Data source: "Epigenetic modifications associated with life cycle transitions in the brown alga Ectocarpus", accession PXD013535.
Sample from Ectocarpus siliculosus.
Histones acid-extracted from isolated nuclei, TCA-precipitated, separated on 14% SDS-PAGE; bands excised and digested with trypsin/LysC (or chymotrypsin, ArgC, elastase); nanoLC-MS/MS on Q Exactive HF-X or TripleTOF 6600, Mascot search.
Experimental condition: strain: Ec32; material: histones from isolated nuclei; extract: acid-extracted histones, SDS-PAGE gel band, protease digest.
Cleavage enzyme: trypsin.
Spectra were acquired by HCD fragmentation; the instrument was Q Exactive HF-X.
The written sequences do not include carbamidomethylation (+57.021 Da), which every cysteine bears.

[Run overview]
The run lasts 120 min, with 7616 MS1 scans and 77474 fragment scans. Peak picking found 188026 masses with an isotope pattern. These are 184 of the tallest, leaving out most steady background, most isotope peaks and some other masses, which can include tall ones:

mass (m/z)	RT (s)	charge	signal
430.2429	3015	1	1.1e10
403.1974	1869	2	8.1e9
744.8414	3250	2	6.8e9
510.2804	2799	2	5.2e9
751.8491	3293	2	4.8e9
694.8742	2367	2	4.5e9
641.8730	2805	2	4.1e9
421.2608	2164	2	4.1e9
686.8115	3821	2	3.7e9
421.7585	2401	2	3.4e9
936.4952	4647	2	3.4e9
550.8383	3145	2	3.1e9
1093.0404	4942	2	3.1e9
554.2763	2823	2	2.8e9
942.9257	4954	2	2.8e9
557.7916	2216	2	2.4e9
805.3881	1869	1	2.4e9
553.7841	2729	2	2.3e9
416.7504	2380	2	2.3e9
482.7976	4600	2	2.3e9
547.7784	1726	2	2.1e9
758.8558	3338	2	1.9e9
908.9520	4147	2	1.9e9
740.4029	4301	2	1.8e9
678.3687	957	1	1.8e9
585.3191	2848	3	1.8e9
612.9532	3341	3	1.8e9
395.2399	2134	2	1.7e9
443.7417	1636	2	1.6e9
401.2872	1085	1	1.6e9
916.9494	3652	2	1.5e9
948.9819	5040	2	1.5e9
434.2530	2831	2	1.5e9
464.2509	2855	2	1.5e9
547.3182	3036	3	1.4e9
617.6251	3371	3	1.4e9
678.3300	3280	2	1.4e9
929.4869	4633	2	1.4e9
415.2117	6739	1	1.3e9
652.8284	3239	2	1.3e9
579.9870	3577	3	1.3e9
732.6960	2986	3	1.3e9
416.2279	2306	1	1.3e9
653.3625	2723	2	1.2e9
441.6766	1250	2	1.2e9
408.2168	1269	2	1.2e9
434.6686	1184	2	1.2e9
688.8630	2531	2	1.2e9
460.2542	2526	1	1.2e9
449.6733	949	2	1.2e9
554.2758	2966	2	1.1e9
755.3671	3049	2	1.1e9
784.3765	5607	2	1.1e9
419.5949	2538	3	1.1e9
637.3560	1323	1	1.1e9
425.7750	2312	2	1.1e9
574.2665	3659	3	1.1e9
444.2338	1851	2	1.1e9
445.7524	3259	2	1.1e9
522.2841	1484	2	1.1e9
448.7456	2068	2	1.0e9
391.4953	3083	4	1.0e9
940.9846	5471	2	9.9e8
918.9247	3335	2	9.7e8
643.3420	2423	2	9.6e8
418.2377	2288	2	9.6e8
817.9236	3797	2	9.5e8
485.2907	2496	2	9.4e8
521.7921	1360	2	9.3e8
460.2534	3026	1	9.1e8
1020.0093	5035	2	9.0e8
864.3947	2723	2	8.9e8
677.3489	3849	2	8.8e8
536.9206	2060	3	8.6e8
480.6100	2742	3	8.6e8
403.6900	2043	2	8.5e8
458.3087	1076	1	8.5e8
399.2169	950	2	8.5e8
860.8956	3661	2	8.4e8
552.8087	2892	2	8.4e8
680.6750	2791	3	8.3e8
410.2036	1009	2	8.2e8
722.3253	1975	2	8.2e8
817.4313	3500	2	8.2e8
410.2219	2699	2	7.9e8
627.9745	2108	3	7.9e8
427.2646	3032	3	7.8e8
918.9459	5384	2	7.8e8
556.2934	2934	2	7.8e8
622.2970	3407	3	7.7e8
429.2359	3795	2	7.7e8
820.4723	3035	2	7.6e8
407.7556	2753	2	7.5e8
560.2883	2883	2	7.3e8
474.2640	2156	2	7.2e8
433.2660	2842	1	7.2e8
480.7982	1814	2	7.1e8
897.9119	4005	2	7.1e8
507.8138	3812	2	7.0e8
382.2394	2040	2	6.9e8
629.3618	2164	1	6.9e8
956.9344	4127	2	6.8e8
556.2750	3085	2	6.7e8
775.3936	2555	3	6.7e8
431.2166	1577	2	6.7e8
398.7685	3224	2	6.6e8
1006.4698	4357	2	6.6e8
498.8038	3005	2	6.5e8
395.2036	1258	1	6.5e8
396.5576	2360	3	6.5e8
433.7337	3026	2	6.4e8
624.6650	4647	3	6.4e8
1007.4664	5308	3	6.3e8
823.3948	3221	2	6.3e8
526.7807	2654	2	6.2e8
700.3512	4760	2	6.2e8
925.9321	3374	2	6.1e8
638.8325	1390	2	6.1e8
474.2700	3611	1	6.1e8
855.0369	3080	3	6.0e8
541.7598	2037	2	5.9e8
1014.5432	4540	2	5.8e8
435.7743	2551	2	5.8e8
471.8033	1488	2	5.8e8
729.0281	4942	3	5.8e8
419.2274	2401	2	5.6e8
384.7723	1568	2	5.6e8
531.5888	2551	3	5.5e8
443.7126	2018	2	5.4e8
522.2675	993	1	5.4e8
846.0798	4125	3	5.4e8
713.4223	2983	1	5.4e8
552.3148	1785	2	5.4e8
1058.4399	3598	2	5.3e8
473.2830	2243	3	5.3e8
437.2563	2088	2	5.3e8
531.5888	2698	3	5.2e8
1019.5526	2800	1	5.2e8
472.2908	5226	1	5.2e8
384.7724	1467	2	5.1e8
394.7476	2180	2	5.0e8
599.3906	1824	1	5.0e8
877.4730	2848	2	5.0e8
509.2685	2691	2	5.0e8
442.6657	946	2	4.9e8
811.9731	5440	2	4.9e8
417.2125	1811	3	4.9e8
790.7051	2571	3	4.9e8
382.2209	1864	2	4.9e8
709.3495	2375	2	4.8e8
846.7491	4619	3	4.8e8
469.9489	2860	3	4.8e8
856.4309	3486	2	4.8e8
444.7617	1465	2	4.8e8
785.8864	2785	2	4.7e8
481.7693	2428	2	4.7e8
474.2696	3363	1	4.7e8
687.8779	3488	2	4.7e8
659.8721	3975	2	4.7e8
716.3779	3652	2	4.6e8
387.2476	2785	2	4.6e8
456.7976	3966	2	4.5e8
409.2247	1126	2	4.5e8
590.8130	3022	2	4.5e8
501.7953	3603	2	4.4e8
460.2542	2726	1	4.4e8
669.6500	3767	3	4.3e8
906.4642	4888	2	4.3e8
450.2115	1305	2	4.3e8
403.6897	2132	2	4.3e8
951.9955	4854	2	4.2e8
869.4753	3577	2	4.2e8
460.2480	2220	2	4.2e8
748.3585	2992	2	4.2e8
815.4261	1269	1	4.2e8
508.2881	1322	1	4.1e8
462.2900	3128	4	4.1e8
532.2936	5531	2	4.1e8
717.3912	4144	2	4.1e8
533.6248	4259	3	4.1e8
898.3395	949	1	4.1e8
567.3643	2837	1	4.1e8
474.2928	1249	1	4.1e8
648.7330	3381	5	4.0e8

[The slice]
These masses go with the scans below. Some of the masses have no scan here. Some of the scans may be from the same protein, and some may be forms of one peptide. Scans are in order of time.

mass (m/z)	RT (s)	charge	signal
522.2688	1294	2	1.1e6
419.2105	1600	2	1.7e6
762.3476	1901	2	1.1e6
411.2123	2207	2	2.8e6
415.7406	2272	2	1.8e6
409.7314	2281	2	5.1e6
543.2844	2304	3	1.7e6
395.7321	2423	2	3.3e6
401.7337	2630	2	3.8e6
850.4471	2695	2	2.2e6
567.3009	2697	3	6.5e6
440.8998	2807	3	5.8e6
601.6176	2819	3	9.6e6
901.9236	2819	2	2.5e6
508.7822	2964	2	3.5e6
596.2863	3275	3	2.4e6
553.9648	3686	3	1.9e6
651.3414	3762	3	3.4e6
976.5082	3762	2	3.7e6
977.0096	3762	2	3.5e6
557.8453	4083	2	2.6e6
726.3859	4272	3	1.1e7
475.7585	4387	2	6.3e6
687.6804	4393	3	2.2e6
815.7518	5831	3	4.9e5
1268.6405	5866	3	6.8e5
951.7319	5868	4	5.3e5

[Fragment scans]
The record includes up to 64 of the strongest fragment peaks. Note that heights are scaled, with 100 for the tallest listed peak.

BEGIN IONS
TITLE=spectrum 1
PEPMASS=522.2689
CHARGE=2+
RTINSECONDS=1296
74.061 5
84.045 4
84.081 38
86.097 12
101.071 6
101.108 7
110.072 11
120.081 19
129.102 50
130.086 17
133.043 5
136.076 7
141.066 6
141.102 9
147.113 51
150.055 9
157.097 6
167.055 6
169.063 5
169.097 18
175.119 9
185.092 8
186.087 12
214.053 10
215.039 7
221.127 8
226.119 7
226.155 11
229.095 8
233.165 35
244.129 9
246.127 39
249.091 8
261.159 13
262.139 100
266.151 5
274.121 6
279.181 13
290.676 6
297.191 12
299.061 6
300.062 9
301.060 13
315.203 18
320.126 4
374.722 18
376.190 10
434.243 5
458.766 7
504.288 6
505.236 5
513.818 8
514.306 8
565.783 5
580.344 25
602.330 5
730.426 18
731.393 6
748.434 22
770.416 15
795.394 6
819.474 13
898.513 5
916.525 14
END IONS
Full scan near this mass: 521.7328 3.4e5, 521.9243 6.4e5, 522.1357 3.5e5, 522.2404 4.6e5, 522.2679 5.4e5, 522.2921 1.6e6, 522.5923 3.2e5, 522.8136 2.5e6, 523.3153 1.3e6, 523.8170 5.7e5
Suggested sequence: unidentified
Several fragments fit a peptide of similar m/z: KPAPAPPAPAK [z=2] - y1 (147.113); b2 (226.155); b3 (297.191); y3 (315.203); y6 (580.344); b8 (730.426); y8 (748.434); y9 (819.474); b10 (898.513); y10 (916.525)

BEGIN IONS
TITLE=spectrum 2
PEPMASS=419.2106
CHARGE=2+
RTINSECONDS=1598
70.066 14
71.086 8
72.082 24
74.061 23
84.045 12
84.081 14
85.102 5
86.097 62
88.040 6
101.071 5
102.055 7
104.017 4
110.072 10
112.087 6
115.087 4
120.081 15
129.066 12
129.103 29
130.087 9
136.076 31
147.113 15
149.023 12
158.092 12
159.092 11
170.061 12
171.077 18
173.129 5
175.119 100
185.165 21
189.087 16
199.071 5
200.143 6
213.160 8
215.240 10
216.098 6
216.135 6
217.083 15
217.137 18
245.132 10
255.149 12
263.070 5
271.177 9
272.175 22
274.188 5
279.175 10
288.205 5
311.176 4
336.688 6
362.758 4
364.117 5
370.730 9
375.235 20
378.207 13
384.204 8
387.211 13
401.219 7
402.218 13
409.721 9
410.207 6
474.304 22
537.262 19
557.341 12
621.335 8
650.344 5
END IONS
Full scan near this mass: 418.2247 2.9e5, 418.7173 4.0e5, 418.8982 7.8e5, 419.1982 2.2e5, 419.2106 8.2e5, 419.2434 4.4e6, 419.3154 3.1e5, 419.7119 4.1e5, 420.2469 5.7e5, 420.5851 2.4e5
Suggested sequence: TDM(+15.99)VSIR
Match probability: 98%
Other contenders: none in contention
Source protein: ABC transporter domain-containing protein (Esi_0366_0019, D7FZE8)
Peak annotations: imm(V) (72.082); a1 (74.061); imm(L/I) (86.097); imm(D) (88.040); imm(R-NH3) (112.087); y1-NH3 (158.092); y1 (175.119); a2 (189.087); b2-H2O (199.071); b2 (217.083); y2-NH3 (271.177); y5-CH4SO^2 (279.175); y2 (288.205); y5^2 (311.176); b3 (364.117); y3 (375.235); prec-CH4SO^2 (387.211); prec-H2O^2 (410.207); y4 (474.304); y5-CH4SO (557.341); y5 (621.335)

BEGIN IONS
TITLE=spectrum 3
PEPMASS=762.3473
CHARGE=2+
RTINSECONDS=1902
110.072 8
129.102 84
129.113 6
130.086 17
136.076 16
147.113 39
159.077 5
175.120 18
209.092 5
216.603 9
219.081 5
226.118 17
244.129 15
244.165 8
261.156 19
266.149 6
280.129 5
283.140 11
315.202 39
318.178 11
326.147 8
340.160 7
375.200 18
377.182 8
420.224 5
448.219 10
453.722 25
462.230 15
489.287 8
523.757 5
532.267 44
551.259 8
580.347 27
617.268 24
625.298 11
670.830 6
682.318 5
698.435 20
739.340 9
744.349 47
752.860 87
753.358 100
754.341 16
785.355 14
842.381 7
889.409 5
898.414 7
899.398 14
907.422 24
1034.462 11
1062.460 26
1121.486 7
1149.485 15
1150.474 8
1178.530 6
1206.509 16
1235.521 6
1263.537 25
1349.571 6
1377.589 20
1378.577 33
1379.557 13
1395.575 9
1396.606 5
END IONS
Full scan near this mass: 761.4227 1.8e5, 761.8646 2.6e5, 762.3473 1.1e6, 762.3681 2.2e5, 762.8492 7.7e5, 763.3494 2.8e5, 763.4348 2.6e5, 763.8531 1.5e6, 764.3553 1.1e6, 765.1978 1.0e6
Suggested sequence: (-17.03)-QYADRPAGGYSGGNK
Match probability: 99%
Other contenders: none in contention
Source protein: ABC transporter domain-containing protein (Esi_0366_0019, D7FZE8)
Peak annotations: y1-H2O (129.102); imm(R) (129.113); y1-NH3 (130.086); imm(Y) (136.076); y1 (147.113); int. PAG (226.118); y2-NH3 (244.129); y2 (261.156); int. PAGG (283.140); y3 (318.178); y4 (375.200); y5 (462.230); y11-NH3^2 (523.757); y11^2 (532.267); b5 (617.268); y6 (625.298); y7 (682.318); y8 (739.340); b7 (785.355); b8 (842.381); y10-H2O (889.409); b9 (899.398); y10 (907.422); b10 (1062.460); b11 (1149.485); a12 (1178.530); b12 (1206.509); b13 (1263.537); b14 (1377.589)

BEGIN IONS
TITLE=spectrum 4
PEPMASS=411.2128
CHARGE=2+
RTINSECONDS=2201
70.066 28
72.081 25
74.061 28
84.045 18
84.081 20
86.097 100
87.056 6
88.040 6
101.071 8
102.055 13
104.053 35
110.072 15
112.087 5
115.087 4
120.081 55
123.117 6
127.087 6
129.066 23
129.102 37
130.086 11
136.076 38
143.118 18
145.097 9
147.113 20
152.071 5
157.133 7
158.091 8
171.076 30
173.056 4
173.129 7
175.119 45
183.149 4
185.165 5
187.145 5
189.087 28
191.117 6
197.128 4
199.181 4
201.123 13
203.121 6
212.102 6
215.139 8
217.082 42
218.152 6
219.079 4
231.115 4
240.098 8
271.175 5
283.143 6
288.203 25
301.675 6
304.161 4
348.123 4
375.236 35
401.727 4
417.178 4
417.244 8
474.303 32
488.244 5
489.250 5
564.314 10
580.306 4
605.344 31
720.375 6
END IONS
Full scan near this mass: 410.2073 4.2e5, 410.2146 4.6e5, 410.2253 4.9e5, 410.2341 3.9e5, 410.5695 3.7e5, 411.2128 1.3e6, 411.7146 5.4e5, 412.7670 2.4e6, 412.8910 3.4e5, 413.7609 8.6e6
Relative to scan 2, this peptide measures about 16.00 Da lighter. Recurring here: scan 2's b2, y1, y2, y3 and y4. Shifted by that mass: that scan's b3 to 348.123, y5 to 605.344.
Suggested sequence: TDMVSIR
Match probability: 99%
Other contenders: none in contention
Source protein: ABC transporter domain-containing protein (Esi_0366_0019, D7FZE8)
Peak annotations: imm(V) (72.081); a1 (74.061); imm(L/I) (86.097); imm(D) (88.040); imm(M) (104.053); imm(R-NH3) (112.087); y1-NH3 (158.091); int. SI-CO (173.129); y1 (175.119); a2 (189.087); int. SI (201.123); int. MV-CO (203.121); b2 (217.082); int. MV (231.115); y2-NH3 (271.175); y2 (288.203); b3 (348.123); y3 (375.236); y4 (474.303); y5 (605.344); y6 (720.375)

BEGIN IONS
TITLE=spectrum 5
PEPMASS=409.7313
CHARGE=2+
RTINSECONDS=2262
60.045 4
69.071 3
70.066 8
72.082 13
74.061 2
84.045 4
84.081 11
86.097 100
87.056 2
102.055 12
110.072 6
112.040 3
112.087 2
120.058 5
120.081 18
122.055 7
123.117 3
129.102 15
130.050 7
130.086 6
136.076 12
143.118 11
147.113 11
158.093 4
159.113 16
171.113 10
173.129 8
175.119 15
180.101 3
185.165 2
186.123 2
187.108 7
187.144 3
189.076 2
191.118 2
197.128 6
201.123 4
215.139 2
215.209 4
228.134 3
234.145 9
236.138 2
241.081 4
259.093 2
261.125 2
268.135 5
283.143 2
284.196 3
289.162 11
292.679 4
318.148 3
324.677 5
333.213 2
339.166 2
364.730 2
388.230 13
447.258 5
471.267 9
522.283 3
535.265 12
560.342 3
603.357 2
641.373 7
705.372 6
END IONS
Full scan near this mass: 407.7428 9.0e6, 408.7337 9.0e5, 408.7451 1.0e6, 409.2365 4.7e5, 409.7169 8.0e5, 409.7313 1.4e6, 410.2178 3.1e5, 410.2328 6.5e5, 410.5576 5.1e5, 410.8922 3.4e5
Suggested sequence: IGIM(+15.99)VGGR
Match probability: 95%
Other contenders: LGIM(+15.99)VGGR, 5%
These differ only by I and L, which have the same mass.
Source protein: ABC transporter domain-containing protein (Esi_0366_0019, D7FZE8)
Peak annotations, assuming the first: imm(V) (72.082); imm(L/I) (86.097); imm(R-NH3) (112.087); a2 (143.118); y1-NH3 (158.093); b2 (171.113); y1 (175.119); y5-CH4SO^2 (236.138); int. IM(+15.99) (261.125); y5^2 (268.135); b3 (284.196); y3 (289.162); y6-CH4SO^2 (292.679); int. GIM(+15.99) (318.148); y6^2 (324.677); y4 (388.230); y5-CH4SO (471.267); y5 (535.265); y7-CH4SO (641.373); y7 (705.372)

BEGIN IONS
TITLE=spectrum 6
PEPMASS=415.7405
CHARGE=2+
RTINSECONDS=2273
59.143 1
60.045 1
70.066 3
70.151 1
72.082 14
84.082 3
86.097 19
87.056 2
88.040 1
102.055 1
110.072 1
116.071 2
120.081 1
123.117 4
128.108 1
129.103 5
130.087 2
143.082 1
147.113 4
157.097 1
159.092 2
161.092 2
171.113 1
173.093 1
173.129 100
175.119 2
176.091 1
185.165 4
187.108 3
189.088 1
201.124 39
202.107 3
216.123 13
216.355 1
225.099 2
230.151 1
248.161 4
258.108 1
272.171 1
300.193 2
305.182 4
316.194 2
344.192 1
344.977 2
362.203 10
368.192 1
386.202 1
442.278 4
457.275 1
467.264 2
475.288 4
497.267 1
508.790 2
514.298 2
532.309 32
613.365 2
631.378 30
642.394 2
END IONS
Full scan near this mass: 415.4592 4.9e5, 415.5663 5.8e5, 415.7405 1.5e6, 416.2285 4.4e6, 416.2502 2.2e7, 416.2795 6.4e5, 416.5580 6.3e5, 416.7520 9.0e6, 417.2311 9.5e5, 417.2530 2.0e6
Suggested sequence: STSLGIPR
Match probability: 70%
Other contenders: none in contention
Source protein: ABC transporter domain-containing protein (Esi_0366_0019, D7FZE8), if the peptide is right
Peak annotations: a1 (60.045); imm(P) (70.066); imm(L/I) (86.097); a2 (161.092); y1 (175.119); b2 (189.088); b3-H2O (258.108); y2 (272.171); y4 (442.278); y6 (642.394)
Probable co-eluting peptide: SLVGLGGTK [z=2] - y1 (147.113); b2 (201.124); y2 (248.161); b3 (300.193); y3 (305.182); y4 (362.203); y5 (475.288); y6 (532.309); y7 (631.378)

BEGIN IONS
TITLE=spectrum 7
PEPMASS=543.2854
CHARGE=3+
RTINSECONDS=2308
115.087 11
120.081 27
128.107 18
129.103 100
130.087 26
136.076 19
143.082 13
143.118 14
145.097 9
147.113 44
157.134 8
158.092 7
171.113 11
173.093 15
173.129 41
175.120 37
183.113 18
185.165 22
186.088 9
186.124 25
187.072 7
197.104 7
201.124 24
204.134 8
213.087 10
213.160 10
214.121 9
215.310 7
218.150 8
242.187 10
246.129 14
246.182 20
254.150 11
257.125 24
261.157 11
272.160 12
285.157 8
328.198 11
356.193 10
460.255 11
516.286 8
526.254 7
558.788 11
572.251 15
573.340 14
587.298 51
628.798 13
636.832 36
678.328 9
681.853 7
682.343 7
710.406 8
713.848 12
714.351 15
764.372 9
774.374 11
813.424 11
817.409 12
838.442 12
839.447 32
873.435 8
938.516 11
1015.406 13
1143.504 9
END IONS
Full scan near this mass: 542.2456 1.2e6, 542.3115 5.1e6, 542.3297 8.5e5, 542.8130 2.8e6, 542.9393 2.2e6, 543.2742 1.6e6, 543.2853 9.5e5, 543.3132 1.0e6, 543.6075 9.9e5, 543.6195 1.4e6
Suggested sequence: AANVVGGGGKEDLGIDR
Match probability: 99%
Other contenders: none in contention
Source protein: ABC transporter domain-containing protein (Esi_0366_0019, D7FZE8)
Peak annotations: a2 (115.087); b2 (143.082); y1-NH3 (158.092); y1 (175.120); int. VGG (214.121); b3 (257.125); int. ANV (285.157); a4 (328.198); b4 (356.193); y4 (460.255); y11^2 (558.788); y5 (573.340); y12^2 (587.298); y13^2 (636.832); y7 (817.409)

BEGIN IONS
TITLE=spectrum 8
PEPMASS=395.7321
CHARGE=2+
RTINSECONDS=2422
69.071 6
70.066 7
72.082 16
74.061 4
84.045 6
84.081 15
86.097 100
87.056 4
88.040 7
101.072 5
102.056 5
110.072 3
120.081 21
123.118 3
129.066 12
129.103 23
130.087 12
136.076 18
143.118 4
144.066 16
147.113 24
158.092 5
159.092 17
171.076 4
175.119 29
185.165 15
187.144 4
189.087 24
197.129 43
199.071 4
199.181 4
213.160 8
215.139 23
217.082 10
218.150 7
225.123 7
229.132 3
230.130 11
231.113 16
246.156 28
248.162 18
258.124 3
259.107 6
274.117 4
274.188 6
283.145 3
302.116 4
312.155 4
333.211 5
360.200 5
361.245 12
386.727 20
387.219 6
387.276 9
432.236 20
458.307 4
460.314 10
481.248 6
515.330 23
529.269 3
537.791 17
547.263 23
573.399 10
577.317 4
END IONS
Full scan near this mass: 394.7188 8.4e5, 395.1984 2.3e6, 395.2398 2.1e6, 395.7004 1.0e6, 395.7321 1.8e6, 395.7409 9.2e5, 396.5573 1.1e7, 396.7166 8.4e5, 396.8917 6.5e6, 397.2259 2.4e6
Suggested sequence: QFGALVR
Match probability: 99%
Other contenders: none in contention
Source protein: ABC transporter domain-containing protein (Esi_0366_0019, D7FZE8)
Peak annotations: imm(V) (72.082); imm(Q-NH3) (84.045); imm(L/I) (86.097); a1 (101.072); imm(F) (120.081); y1-NH3 (158.092); y1 (175.119); b2-H2O (258.124); b2-NH3 (259.107); y2 (274.188); prec-H2O^2 (386.727); prec-NH3^2 (387.219); y3 (387.276); y4 (458.307); y5 (515.330)

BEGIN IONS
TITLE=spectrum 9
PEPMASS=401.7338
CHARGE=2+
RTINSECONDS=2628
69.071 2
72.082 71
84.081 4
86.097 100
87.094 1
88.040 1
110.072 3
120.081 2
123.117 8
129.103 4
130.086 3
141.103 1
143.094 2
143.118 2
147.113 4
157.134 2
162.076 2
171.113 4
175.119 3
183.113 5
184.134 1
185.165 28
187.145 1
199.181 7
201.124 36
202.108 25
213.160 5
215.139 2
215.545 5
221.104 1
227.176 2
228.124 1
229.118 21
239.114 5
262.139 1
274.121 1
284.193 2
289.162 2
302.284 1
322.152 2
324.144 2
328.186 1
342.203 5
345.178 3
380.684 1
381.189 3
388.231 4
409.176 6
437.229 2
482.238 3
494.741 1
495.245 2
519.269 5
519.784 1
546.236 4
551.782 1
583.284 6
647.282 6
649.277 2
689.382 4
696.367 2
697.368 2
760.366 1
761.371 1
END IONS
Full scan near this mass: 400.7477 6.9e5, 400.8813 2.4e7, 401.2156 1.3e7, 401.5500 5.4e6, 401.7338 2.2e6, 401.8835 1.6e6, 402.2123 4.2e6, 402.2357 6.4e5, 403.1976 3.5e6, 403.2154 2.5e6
Compared with scan 5, the neutral mass is about 16.00 Da lighter. Shared peaks include that scan's b2, b3, y1, y3 and y4. Shifted by that mass: that scan's y5 to 519.269, y7 to 689.382.
Suggested sequence: IGIMVGGR
Match probability: 90%
Other contenders: LGIMVGGR, 5%
These differ only by I and L, which have the same mass.
Source protein: ABC transporter domain-containing protein (Esi_0366_0019, D7FZE8)
Peak annotations, assuming the first: imm(V) (72.082); imm(L/I) (86.097); a2 (143.118); b2 (171.113); y1 (175.119); b3 (284.193); y3 (289.162); y4 (388.231); y5 (519.269); y7 (689.382)
Probable co-eluting peptide: VLDLITHM(+15.99)DK [z=3] - y1 (147.113); b2 (213.160); y2 (262.139); b3 (328.186); y3 (409.176); y4 (546.236); y5 (647.282); y6 (760.366)

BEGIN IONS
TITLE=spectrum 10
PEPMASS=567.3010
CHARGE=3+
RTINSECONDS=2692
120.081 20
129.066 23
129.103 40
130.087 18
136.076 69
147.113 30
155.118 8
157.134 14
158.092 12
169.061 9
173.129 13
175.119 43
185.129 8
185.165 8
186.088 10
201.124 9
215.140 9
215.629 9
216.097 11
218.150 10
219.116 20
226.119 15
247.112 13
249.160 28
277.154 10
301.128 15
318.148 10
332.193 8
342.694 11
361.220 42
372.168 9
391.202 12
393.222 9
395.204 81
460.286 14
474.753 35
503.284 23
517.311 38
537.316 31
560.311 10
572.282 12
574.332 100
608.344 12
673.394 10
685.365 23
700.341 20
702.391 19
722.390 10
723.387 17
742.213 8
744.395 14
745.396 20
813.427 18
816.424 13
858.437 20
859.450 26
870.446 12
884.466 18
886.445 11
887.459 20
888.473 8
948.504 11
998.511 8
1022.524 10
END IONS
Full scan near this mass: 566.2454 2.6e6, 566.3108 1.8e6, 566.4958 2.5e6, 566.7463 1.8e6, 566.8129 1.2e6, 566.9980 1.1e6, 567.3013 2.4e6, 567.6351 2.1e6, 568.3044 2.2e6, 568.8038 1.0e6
Suggested sequence: GASIYHAIANQGGVSVR
Match probability: 99%
Other contenders: none in contention
Source protein: ABC transporter domain-containing protein (Esi_0366_0019, D7FZE8)
Peak annotations: b2 (129.066); imm(Y) (136.076); int. AI-CO (157.134); y1-NH3 (158.092); int. SI-CO (173.129); y1 (175.119); int. AI (185.129); int. AN (186.088); int. SI (201.124); b3 (216.097); int. IY-CO (249.160); int. IY (277.154); int. YH (301.128); y7-H2O^2 (342.694); y3 (361.220); int. YHA (372.168); int. HAIA (393.222); y4 (460.286); y5 (517.311); y6 (574.332); y7-NH3 (685.365); b7 (700.341); y7 (702.391); b8 (813.427); y9-NH3 (870.446); b9 (884.466); b10 (998.511)

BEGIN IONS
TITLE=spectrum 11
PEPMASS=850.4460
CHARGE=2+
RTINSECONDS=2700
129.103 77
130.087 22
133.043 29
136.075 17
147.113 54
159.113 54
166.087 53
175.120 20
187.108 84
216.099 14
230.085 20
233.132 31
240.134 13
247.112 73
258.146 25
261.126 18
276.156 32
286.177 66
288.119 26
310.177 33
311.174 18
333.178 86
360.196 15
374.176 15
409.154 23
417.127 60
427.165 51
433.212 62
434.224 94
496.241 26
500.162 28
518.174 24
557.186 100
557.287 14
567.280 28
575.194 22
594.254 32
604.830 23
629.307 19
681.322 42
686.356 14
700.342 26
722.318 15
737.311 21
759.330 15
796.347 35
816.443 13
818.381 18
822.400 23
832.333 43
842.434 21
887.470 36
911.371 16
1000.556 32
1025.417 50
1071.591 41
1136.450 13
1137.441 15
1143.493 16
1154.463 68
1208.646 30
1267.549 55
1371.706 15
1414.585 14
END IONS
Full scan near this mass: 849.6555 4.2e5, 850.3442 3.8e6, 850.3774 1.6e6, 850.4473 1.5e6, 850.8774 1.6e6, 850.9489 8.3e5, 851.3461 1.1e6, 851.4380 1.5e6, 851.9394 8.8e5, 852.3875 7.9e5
The same neutral mass as scan 10, in a different charge state and at about the same time. Shared peaks include that scan's b3, b7 and y1.
Suggested sequence: GASIYHAIANQGGVSVR
Match probability: 90%
Other contenders: none in contention
Source protein: ABC transporter domain-containing protein (Esi_0366_0019, D7FZE8)
Peak annotations: imm(Y) (136.075); y1 (175.120); b3 (216.099); b4-H2O (311.174); y12^2 (604.830); b6 (629.307); y13^2 (686.356); b7 (700.342); y8 (816.443); y9 (887.470); y10 (1000.556); y11 (1071.591); y12 (1208.646); y13 (1371.706)

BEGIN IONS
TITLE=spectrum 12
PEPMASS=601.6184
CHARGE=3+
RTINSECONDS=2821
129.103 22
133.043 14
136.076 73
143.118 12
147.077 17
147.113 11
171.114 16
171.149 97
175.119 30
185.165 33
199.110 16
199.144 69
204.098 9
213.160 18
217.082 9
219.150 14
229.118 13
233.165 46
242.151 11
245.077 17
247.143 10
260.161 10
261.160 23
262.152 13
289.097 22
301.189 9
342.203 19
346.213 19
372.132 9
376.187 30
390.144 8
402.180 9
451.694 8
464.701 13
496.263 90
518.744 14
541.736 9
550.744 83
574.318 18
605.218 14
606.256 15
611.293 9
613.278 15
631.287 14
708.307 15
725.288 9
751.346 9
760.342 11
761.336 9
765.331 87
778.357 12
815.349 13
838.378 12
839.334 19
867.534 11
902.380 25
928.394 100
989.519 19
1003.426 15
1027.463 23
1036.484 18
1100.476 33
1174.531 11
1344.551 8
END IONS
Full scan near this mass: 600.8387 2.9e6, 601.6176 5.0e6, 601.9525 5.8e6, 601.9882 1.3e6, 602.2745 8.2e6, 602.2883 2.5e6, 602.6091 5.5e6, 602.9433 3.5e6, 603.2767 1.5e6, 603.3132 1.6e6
Suggested sequence: VVFLDEPTSGM(+15.99)DPHSR
Match probability: 99%
Other contenders: none in contention
Source protein: ABC transporter domain-containing protein (Esi_0366_0019, D7FZE8)
Peak annotations: a2 (171.149); y1 (175.119); b2 (199.144); y2 (262.152); b3 (346.213); int. FLD (376.187); y8^2 (451.694); y4 (496.263); y10-CH4SO^2 (518.744); y10-H2O^2 (541.736); y10^2 (550.744); y11-H2O^2 (606.256); y5 (611.293); y7-CH4SO (751.346); y7 (815.349); y8-CH4SO (838.378); y8 (902.380); y9 (1003.426); y10-CH4SO (1036.484); y10 (1100.476); y12 (1344.551)

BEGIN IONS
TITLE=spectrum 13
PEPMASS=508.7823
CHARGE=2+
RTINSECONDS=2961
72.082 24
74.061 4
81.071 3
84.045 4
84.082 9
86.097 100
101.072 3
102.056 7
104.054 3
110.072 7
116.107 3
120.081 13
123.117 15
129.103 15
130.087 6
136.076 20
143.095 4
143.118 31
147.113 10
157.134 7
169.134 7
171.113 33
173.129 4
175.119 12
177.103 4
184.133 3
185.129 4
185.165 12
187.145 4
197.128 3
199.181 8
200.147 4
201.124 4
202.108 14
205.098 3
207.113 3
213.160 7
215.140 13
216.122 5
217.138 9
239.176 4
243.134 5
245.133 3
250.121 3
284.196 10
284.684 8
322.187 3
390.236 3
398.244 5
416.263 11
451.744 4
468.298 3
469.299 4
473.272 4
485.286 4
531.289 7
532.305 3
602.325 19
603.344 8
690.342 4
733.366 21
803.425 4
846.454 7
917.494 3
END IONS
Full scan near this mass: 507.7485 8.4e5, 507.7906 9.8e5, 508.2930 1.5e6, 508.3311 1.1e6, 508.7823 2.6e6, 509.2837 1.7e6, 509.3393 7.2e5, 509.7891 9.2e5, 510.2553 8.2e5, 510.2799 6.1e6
Suggested sequence: VAIMADGALR
Match probability: 99%
Other contenders: none in contention
Source protein: ABC transporter domain-containing protein (Esi_0366_0019, D7FZE8)
Peak annotations: imm(V) (72.082); imm(L/I) (86.097); imm(M) (104.054); a2 (143.118); int. AI-CO (157.134); b2 (171.113); y1 (175.119); int. AI (185.129); int. IM-CO (217.138); int. IM (245.133); b3 (284.196); y4 (416.263); y5 (531.289); y6 (602.325); y7 (733.366); y8 (846.454); y9 (917.494)

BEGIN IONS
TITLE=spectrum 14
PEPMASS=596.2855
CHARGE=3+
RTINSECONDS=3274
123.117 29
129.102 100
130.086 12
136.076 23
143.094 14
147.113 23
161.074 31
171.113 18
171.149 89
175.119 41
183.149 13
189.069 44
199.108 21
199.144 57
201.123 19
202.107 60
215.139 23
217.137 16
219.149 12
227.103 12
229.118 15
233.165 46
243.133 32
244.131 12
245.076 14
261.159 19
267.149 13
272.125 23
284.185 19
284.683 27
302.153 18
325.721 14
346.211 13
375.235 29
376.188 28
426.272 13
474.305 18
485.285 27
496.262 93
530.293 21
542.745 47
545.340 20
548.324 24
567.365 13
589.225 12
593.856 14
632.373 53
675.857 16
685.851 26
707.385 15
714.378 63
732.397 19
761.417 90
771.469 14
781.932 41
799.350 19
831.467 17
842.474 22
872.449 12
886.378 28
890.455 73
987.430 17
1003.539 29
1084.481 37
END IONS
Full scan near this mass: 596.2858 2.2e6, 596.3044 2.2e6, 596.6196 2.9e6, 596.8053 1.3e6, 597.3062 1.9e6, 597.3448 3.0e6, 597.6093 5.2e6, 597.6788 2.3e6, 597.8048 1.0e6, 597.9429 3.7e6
Compared with scan 12, this peptide measures about 16.00 Da lighter. Recurring here: scan 12's b2, b3, y1 and y4. Shifted by that mass, divided by the ion's charge: that scan's y7 to 799.350, y8 to 886.378, y9 to 987.430, y10 to 1084.481, y10^2 to 542.745.
Suggested sequence: VVFLDEPTSGMDPHSR
Match probability: 99%
Other contenders: none in contention
Source protein: ABC transporter domain-containing protein (Esi_0366_0019, D7FZE8)
Peak annotations: a2 (171.149); y1 (175.119); b2 (199.144); b3 (346.211); int. FLD (376.188); y4 (496.262); y10^2 (542.745); int. PTSGMD (589.225); y7 (799.350); y8 (886.378); y9 (987.430); y10 (1084.481)
Probable co-eluting peptide: GMLEESAVSLR [z=2] - b2 (189.069); b3 (302.153); y3 (375.235); y4 (474.305); y5 (545.340); y6 (632.373); y7 (761.417); y8 (890.455); y9 (1003.539)

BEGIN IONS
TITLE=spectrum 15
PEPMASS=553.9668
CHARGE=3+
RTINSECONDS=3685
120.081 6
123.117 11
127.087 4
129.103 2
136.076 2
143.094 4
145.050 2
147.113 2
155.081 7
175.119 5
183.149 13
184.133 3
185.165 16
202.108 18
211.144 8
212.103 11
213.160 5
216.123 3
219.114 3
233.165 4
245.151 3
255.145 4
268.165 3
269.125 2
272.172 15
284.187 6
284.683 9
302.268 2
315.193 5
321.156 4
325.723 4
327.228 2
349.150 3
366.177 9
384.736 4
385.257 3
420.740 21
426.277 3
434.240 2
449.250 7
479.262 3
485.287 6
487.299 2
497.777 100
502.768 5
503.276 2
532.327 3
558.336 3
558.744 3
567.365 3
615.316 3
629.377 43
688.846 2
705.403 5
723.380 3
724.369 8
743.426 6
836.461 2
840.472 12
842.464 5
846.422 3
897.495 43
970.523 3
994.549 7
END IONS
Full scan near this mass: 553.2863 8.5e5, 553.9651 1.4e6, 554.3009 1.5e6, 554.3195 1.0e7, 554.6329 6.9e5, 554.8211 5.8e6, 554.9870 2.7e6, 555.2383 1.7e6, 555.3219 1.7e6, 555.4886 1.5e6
Suggested sequence: VIAFMQQHFAGAALR
Match probability: 90%
Other contenders: none in contention
Source protein: ABC transporter domain-containing protein (Esi_0366_0019, D7FZE8)
Peak annotations: imm(F) (120.081); y1 (175.119); a2 (185.165); b2 (213.160); y5 (487.299); y6 (558.336); y11^2 (615.316); y12^2 (688.846); y7 (705.403); y13^2 (724.369); y8 (842.464); y9 (970.523)
Probable co-eluting peptide: LPGPNPFIPR [z=2] - b2 (211.144); b3 (268.165); y2 (272.172); y3 (385.257); b5 (479.262); y4 (532.327); y5 (629.377); b7 (723.380); y6 (743.426); y7 (840.472); y8 (897.495); y9 (994.549)

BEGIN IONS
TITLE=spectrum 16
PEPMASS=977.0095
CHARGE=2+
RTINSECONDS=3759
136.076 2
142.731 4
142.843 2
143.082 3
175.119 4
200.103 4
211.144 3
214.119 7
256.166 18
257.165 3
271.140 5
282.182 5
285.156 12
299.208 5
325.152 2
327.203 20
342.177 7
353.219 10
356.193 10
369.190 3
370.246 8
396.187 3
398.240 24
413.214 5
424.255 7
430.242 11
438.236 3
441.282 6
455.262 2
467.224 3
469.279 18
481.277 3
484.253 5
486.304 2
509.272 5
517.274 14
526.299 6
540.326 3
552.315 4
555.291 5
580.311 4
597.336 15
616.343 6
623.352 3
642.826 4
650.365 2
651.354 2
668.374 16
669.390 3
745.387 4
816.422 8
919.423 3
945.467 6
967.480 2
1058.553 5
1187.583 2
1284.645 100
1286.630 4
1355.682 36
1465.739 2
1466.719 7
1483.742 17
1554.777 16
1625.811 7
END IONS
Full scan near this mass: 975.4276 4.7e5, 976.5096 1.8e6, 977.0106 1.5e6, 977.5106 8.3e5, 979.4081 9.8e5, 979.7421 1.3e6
Suggested sequence: AALAAAQAPELEAEVSPTGR at M+1
Match probability: 99%
Other contenders: none in contention
Source protein: ABC transporter domain-containing protein (Esi_0366_0019, D7FZE8)
Peak annotations: b2 (143.082); y1 (175.119); int. AQ (200.103); int. AAA (214.119); b3 (256.166); int. AAQ (271.140); a4 (299.208); b4 (327.203); int. AAAQ (342.177); a5 (370.246); b5 (398.240); y4-NH3 (413.214); y4 (430.242); a6 (441.282); b6 (469.279); y5 (517.274); b7-NH3 (580.311); b7 (597.336); y6 (616.343); y12^2 (642.826); b8-H2O (650.365); b8 (668.374); y7 (745.387); y8 (816.422); y9 (945.467); y10 (1058.553); y11 (1187.583); y12 (1284.645); y13 (1355.682); y14-H2O (1465.739); y14-NH3 (1466.719); y14 (1483.742); y15 (1554.777); y16 (1625.811)

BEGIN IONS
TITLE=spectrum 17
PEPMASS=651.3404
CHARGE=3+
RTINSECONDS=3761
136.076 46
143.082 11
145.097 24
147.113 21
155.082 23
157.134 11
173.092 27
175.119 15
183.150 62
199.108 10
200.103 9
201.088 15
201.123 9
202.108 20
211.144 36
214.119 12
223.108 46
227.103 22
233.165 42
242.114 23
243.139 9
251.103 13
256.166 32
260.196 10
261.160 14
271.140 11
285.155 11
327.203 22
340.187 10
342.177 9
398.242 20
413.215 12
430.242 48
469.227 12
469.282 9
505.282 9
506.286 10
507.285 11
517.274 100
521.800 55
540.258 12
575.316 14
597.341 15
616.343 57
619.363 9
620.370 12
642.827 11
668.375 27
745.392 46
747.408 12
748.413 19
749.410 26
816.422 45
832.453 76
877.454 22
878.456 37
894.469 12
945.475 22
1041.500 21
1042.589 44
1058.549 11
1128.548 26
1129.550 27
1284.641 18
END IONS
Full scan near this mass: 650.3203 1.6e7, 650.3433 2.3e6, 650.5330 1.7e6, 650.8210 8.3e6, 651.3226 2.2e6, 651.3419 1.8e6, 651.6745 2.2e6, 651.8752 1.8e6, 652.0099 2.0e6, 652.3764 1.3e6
Suggested sequence: AALAAAQAPELEAEVSPTGR
Match probability: 99%
Other contenders: none in contention
Source protein: ABC transporter domain-containing protein (Esi_0366_0019, D7FZE8)
Peak annotations: b2 (143.082); y1 (175.119); int. AAA (214.119); b3 (256.166); int. AAQ (271.140); b4 (327.203); int. PEL (340.187); int. AAAQ (342.177); b5 (398.242); y4-NH3 (413.215); y4 (430.242); int. PELE (469.227); b6 (469.282); y5 (517.274); b7 (597.341); y6 (616.343); y12^2 (642.827); b8 (668.375); y7 (745.392); y8 (816.422); b10 (894.469); y10 (1058.549); y12 (1284.641)

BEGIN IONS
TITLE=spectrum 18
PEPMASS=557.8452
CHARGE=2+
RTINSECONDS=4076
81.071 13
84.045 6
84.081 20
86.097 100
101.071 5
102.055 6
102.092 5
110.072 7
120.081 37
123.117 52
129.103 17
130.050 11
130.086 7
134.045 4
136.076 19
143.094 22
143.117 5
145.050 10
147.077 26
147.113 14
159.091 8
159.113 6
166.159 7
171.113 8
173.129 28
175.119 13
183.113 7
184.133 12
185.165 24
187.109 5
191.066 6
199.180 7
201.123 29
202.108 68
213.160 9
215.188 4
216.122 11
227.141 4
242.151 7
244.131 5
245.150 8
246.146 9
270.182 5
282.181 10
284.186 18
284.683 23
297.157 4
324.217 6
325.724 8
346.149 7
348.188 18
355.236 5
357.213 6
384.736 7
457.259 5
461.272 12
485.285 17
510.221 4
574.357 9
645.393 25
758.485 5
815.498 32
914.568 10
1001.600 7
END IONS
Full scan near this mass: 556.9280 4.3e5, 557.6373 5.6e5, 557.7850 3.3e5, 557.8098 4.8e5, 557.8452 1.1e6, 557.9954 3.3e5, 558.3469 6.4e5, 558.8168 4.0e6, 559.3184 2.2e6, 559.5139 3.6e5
Suggested sequence: LSVGIALIGGSK
Match probability: 99%
Other contenders: none in contention
Source protein: ABC transporter domain-containing protein (Esi_0366_0019, D7FZE8)
Peak annotations: imm(K-NH3) (84.081); imm(L/I) (86.097); y1-H2O (129.103); y1-NH3 (130.086); y1 (147.113); a2 (173.129); b2-H2O (183.113); b2 (201.123); int. GIA (242.151); int. SVG (244.131); int. VGI (270.182); b3-H2O (282.181); y4 (348.188); int. GIAL (355.236); b4 (357.213); y5 (461.272); y6 (574.357); y7 (645.393); y9 (815.498); y10 (914.568); y11 (1001.600)

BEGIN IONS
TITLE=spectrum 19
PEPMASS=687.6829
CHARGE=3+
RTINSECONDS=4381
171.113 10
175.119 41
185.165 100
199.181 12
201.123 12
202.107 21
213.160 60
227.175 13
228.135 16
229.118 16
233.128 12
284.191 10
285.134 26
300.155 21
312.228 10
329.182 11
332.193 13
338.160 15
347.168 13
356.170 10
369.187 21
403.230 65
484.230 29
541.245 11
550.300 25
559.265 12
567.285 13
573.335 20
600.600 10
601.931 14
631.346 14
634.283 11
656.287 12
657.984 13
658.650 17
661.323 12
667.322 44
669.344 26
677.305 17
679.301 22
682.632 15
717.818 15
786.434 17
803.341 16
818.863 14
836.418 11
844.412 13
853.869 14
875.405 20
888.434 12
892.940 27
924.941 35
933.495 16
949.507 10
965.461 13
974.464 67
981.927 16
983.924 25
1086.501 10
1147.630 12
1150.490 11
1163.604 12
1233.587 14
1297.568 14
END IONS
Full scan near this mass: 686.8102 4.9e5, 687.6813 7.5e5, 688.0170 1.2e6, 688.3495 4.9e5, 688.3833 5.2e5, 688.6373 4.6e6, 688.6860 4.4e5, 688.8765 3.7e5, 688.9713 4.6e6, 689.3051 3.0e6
Suggested sequence: VIVLTTHFM(+15.99)DEADLLGDR
Match probability: 99%
Other contenders: none in contention
Source protein: ABC transporter domain-containing protein (Esi_0366_0019, D7FZE8)
Peak annotations: y1 (175.119); a2 (185.165); b2 (213.160); int. ADL (300.155); b3 (312.228); y3 (347.168); y5 (573.335); y12^2 (717.818); y14^2 (818.863); y15^2 (875.405); y8 (888.434); y16-CH4SO^2 (892.940); y16^2 (924.941); y10-CH4SO (1086.501); y10 (1150.490); y11 (1297.568)

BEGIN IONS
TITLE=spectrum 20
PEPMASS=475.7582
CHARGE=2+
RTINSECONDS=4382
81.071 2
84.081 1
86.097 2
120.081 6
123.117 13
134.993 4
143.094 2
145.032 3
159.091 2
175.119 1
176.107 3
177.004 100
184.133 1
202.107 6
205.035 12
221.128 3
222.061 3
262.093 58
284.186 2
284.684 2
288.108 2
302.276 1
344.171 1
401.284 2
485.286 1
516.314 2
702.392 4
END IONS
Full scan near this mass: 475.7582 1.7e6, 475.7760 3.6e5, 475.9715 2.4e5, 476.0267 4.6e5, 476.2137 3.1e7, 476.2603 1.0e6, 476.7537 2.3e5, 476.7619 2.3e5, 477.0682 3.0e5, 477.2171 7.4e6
Suggested sequence: FTWDLIR
Match probability: 85%
Other contenders: FTWDLLR, 5%
These differ only by I and L, which have the same mass.
Source protein: ABC transporter domain-containing protein (Esi_0366_0019, D7FZE8)
Peak annotations, assuming the first: imm(L/I) (86.097); imm(F) (120.081); imm(W) (159.091); y1 (175.119); a2 (221.128); y3 (401.284); y4 (516.314); y5 (702.392)

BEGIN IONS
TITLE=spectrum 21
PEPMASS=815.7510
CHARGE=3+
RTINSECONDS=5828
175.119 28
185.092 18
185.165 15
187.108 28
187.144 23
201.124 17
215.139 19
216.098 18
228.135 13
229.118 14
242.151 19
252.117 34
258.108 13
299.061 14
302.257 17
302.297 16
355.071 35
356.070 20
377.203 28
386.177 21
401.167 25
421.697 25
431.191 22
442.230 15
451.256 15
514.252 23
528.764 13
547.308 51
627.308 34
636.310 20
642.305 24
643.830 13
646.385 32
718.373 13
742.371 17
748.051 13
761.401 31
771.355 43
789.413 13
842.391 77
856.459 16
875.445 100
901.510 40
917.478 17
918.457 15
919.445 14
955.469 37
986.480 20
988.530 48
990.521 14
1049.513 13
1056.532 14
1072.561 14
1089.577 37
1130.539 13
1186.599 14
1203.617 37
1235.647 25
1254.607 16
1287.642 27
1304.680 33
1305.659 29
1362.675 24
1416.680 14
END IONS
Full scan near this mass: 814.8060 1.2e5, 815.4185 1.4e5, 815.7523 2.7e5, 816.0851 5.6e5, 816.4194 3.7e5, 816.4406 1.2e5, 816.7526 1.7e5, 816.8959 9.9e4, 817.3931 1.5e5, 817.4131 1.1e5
Suggested sequence: SVPSSELQEAITNTLNDVGLTEK
Match probability: 90%
Other contenders: none in contention
Source protein: ABC transporter domain-containing protein (Esi_0366_0019, D7FZE8)
Peak annotations: b2 (187.108); y3 (377.203); int. PSSE (401.167); int. LQEA (442.230); int. PSSEL (514.252); y5 (547.308); int. PSSELQ (642.305); y12-H2O^2 (643.830); y7 (761.401); y8 (875.445); y9 (988.530); y10-NH3 (1072.561); y10 (1089.577); y11-NH3 (1186.599); y11 (1203.617); y12-NH3 (1287.642); y12 (1304.680)

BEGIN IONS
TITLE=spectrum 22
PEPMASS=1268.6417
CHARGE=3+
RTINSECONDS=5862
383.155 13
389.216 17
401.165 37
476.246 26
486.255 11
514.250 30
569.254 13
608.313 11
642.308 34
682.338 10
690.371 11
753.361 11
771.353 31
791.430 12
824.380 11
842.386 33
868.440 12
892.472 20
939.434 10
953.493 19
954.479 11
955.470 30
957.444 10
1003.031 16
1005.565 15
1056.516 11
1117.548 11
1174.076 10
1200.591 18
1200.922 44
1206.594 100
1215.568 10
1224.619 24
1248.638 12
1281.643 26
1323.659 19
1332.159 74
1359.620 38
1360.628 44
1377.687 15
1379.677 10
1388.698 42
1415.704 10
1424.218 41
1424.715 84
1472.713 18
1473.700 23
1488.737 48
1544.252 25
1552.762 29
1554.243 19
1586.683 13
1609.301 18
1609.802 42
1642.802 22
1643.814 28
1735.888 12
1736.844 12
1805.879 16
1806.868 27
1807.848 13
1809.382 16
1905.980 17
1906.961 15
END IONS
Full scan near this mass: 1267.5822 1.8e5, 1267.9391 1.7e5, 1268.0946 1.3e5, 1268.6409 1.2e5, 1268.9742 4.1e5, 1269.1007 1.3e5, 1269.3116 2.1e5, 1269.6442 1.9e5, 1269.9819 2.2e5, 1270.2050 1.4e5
Suggested sequence: SVPSSELQEAITNTLNDVGLTEKENELTTTLSGGQK
Match probability: 99%
Other contenders: none in contention
Source protein: ABC transporter domain-containing protein (Esi_0366_0019, D7FZE8)
Peak annotations: y4 (389.216); int. PSSE (401.165); y5 (476.246); int. PSSEL (514.250); b6-H2O (569.254); int. PSSELQ (642.308); b7-H2O (682.338); y7 (690.371); y8 (791.430); y16^2 (868.440); y9 (892.472); b9-H2O (939.434); y18^2 (953.493); b9 (957.444); y19^2 (1003.031); y10 (1005.565); y21^2 (1117.548); y34^3 (1206.594); y23^2 (1224.619); y12 (1248.638); y24^2 (1281.643); y25-NH3^2 (1323.659); y25^2 (1332.159); y13 (1377.687); y26^2 (1388.698); y27-NH3^2 (1415.704); y27^2 (1424.218); y27^2 isotope (1424.715); y28^2 (1488.737); y29-NH3^2 (1544.252); y29^2 (1552.762); y30^2 (1609.301); y30^2 isotope (1609.802); y16 (1735.888); b33^2 (1736.844); y34^2 (1809.382); y18 (1905.980)

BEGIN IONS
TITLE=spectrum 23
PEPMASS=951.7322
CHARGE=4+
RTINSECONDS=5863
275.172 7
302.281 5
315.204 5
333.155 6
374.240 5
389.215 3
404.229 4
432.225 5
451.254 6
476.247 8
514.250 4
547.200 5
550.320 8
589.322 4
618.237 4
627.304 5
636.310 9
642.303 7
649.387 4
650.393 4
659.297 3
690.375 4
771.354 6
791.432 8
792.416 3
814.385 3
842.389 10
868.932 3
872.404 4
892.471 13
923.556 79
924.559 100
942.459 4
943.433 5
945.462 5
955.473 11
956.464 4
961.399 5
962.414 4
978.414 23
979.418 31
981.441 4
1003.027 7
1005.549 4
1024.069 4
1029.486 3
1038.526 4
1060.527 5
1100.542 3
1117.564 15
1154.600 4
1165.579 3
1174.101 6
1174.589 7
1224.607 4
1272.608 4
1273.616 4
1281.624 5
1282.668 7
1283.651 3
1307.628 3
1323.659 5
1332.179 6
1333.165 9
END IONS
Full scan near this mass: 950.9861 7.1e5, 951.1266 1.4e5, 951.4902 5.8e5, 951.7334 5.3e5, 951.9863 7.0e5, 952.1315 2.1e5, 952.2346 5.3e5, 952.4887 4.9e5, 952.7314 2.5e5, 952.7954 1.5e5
Same neutral mass as scan 22, in a different charge state and at about the same time. The peaks in common include scan 22's y8, y9, y10, y19^2, y21^2, y23^2, y24^2 and y25^2.
Suggested sequence: SVPSSELQEAITNTLNDVGLTEKENELTTTLSGGQK
Match probability: 90%
Other contenders: none in contention
Source protein: ABC transporter domain-containing protein (Esi_0366_0019, D7FZE8)
Peak annotations: y2 (275.172); y4 (389.215); y5 (476.247); y6 (589.322); y7 (690.375); y8 (791.432); y9 (892.471); y19^2 (1003.027); y10 (1005.549); y20^2 (1060.527); y21^2 (1117.564); y22-NH3^2 (1165.579); y22^2 (1174.101); y23^2 (1224.607); y24^2 (1281.624); y25-NH3^2 (1323.659); y25^2 (1332.179)

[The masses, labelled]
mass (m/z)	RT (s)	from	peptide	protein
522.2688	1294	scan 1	unknown	-
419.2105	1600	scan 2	TDM(+15.99)VSIR	ABC transporter domain-containing protein (D7FZE8)
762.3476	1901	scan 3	(-17.03)-QYADRPAGGYSGGNK	ABC transporter domain-containing protein (D7FZE8)
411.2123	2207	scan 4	TDMVSIR	ABC transporter domain-containing protein (D7FZE8)
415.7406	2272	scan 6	STSLGIPR (uncertain)	ABC transporter domain-containing protein (D7FZE8), if the peptide is right
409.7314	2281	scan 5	IGIM(+15.99)VGGR	ABC transporter domain-containing protein (D7FZE8)
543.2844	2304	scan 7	AANVVGGGGKEDLGIDR	ABC transporter domain-containing protein (D7FZE8)
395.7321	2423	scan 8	QFGALVR	ABC transporter domain-containing protein (D7FZE8)
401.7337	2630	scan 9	IGIMVGGR	ABC transporter domain-containing protein (D7FZE8)
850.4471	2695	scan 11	GASIYHAIANQGGVSVR	ABC transporter domain-containing protein (D7FZE8)
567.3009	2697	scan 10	GASIYHAIANQGGVSVR	ABC transporter domain-containing protein (D7FZE8)
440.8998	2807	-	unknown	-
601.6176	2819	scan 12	VVFLDEPTSGM(+15.99)DPHSR	ABC transporter domain-containing protein (D7FZE8)
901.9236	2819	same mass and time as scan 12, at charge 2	VVFLDEPTSGM(+15.99)DPHSR	ABC transporter domain-containing protein (D7FZE8)
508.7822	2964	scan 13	VAIMADGALR	ABC transporter domain-containing protein (D7FZE8)
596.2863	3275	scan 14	VVFLDEPTSGMDPHSR	ABC transporter domain-containing protein (D7FZE8)
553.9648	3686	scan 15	VIAFMQQHFAGAALR	ABC transporter domain-containing protein (D7FZE8)
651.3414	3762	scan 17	AALAAAQAPELEAEVSPTGR	ABC transporter domain-containing protein (D7FZE8)
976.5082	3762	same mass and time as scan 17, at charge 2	AALAAAQAPELEAEVSPTGR	ABC transporter domain-containing protein (D7FZE8)
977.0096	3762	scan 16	AALAAAQAPELEAEVSPTGR at M+1	ABC transporter domain-containing protein (D7FZE8)
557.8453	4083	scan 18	LSVGIALIGGSK	ABC transporter domain-containing protein (D7FZE8)
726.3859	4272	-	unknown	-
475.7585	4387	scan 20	FTWDLIR	ABC transporter domain-containing protein (D7FZE8)
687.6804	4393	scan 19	VIVLTTHFM(+15.99)DEADLLGDR	ABC transporter domain-containing protein (D7FZE8)
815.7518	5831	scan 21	SVPSSELQEAITNTLNDVGLTEK	ABC transporter domain-containing protein (D7FZE8)
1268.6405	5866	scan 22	SVPSSELQEAITNTLNDVGLTEKENELTTTLSGGQK	ABC transporter domain-containing protein (D7FZE8)
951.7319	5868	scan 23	SVPSSELQEAITNTLNDVGLTEKENELTTTLSGGQK	ABC transporter domain-containing protein (D7FZE8)

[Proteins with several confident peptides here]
- Scans 2, 3, 4, 5, 7, 8, 9, 10, 11, 12, 13, 14, 15, 16, 17, 18, 19, 20, 21, 22 and 23: 15 peptides of ABC transporter domain-containing protein (Esi_0366_0019, D7FZE8). These scans cover residues 9-15, 743-749, 779-814, 817-844, 846-852, 859-886, 1054-1070, 1671-1685, 1751-1758, 1816-1852 and 1867-1881 of its 1948 residues. Scan 6 may belong here too.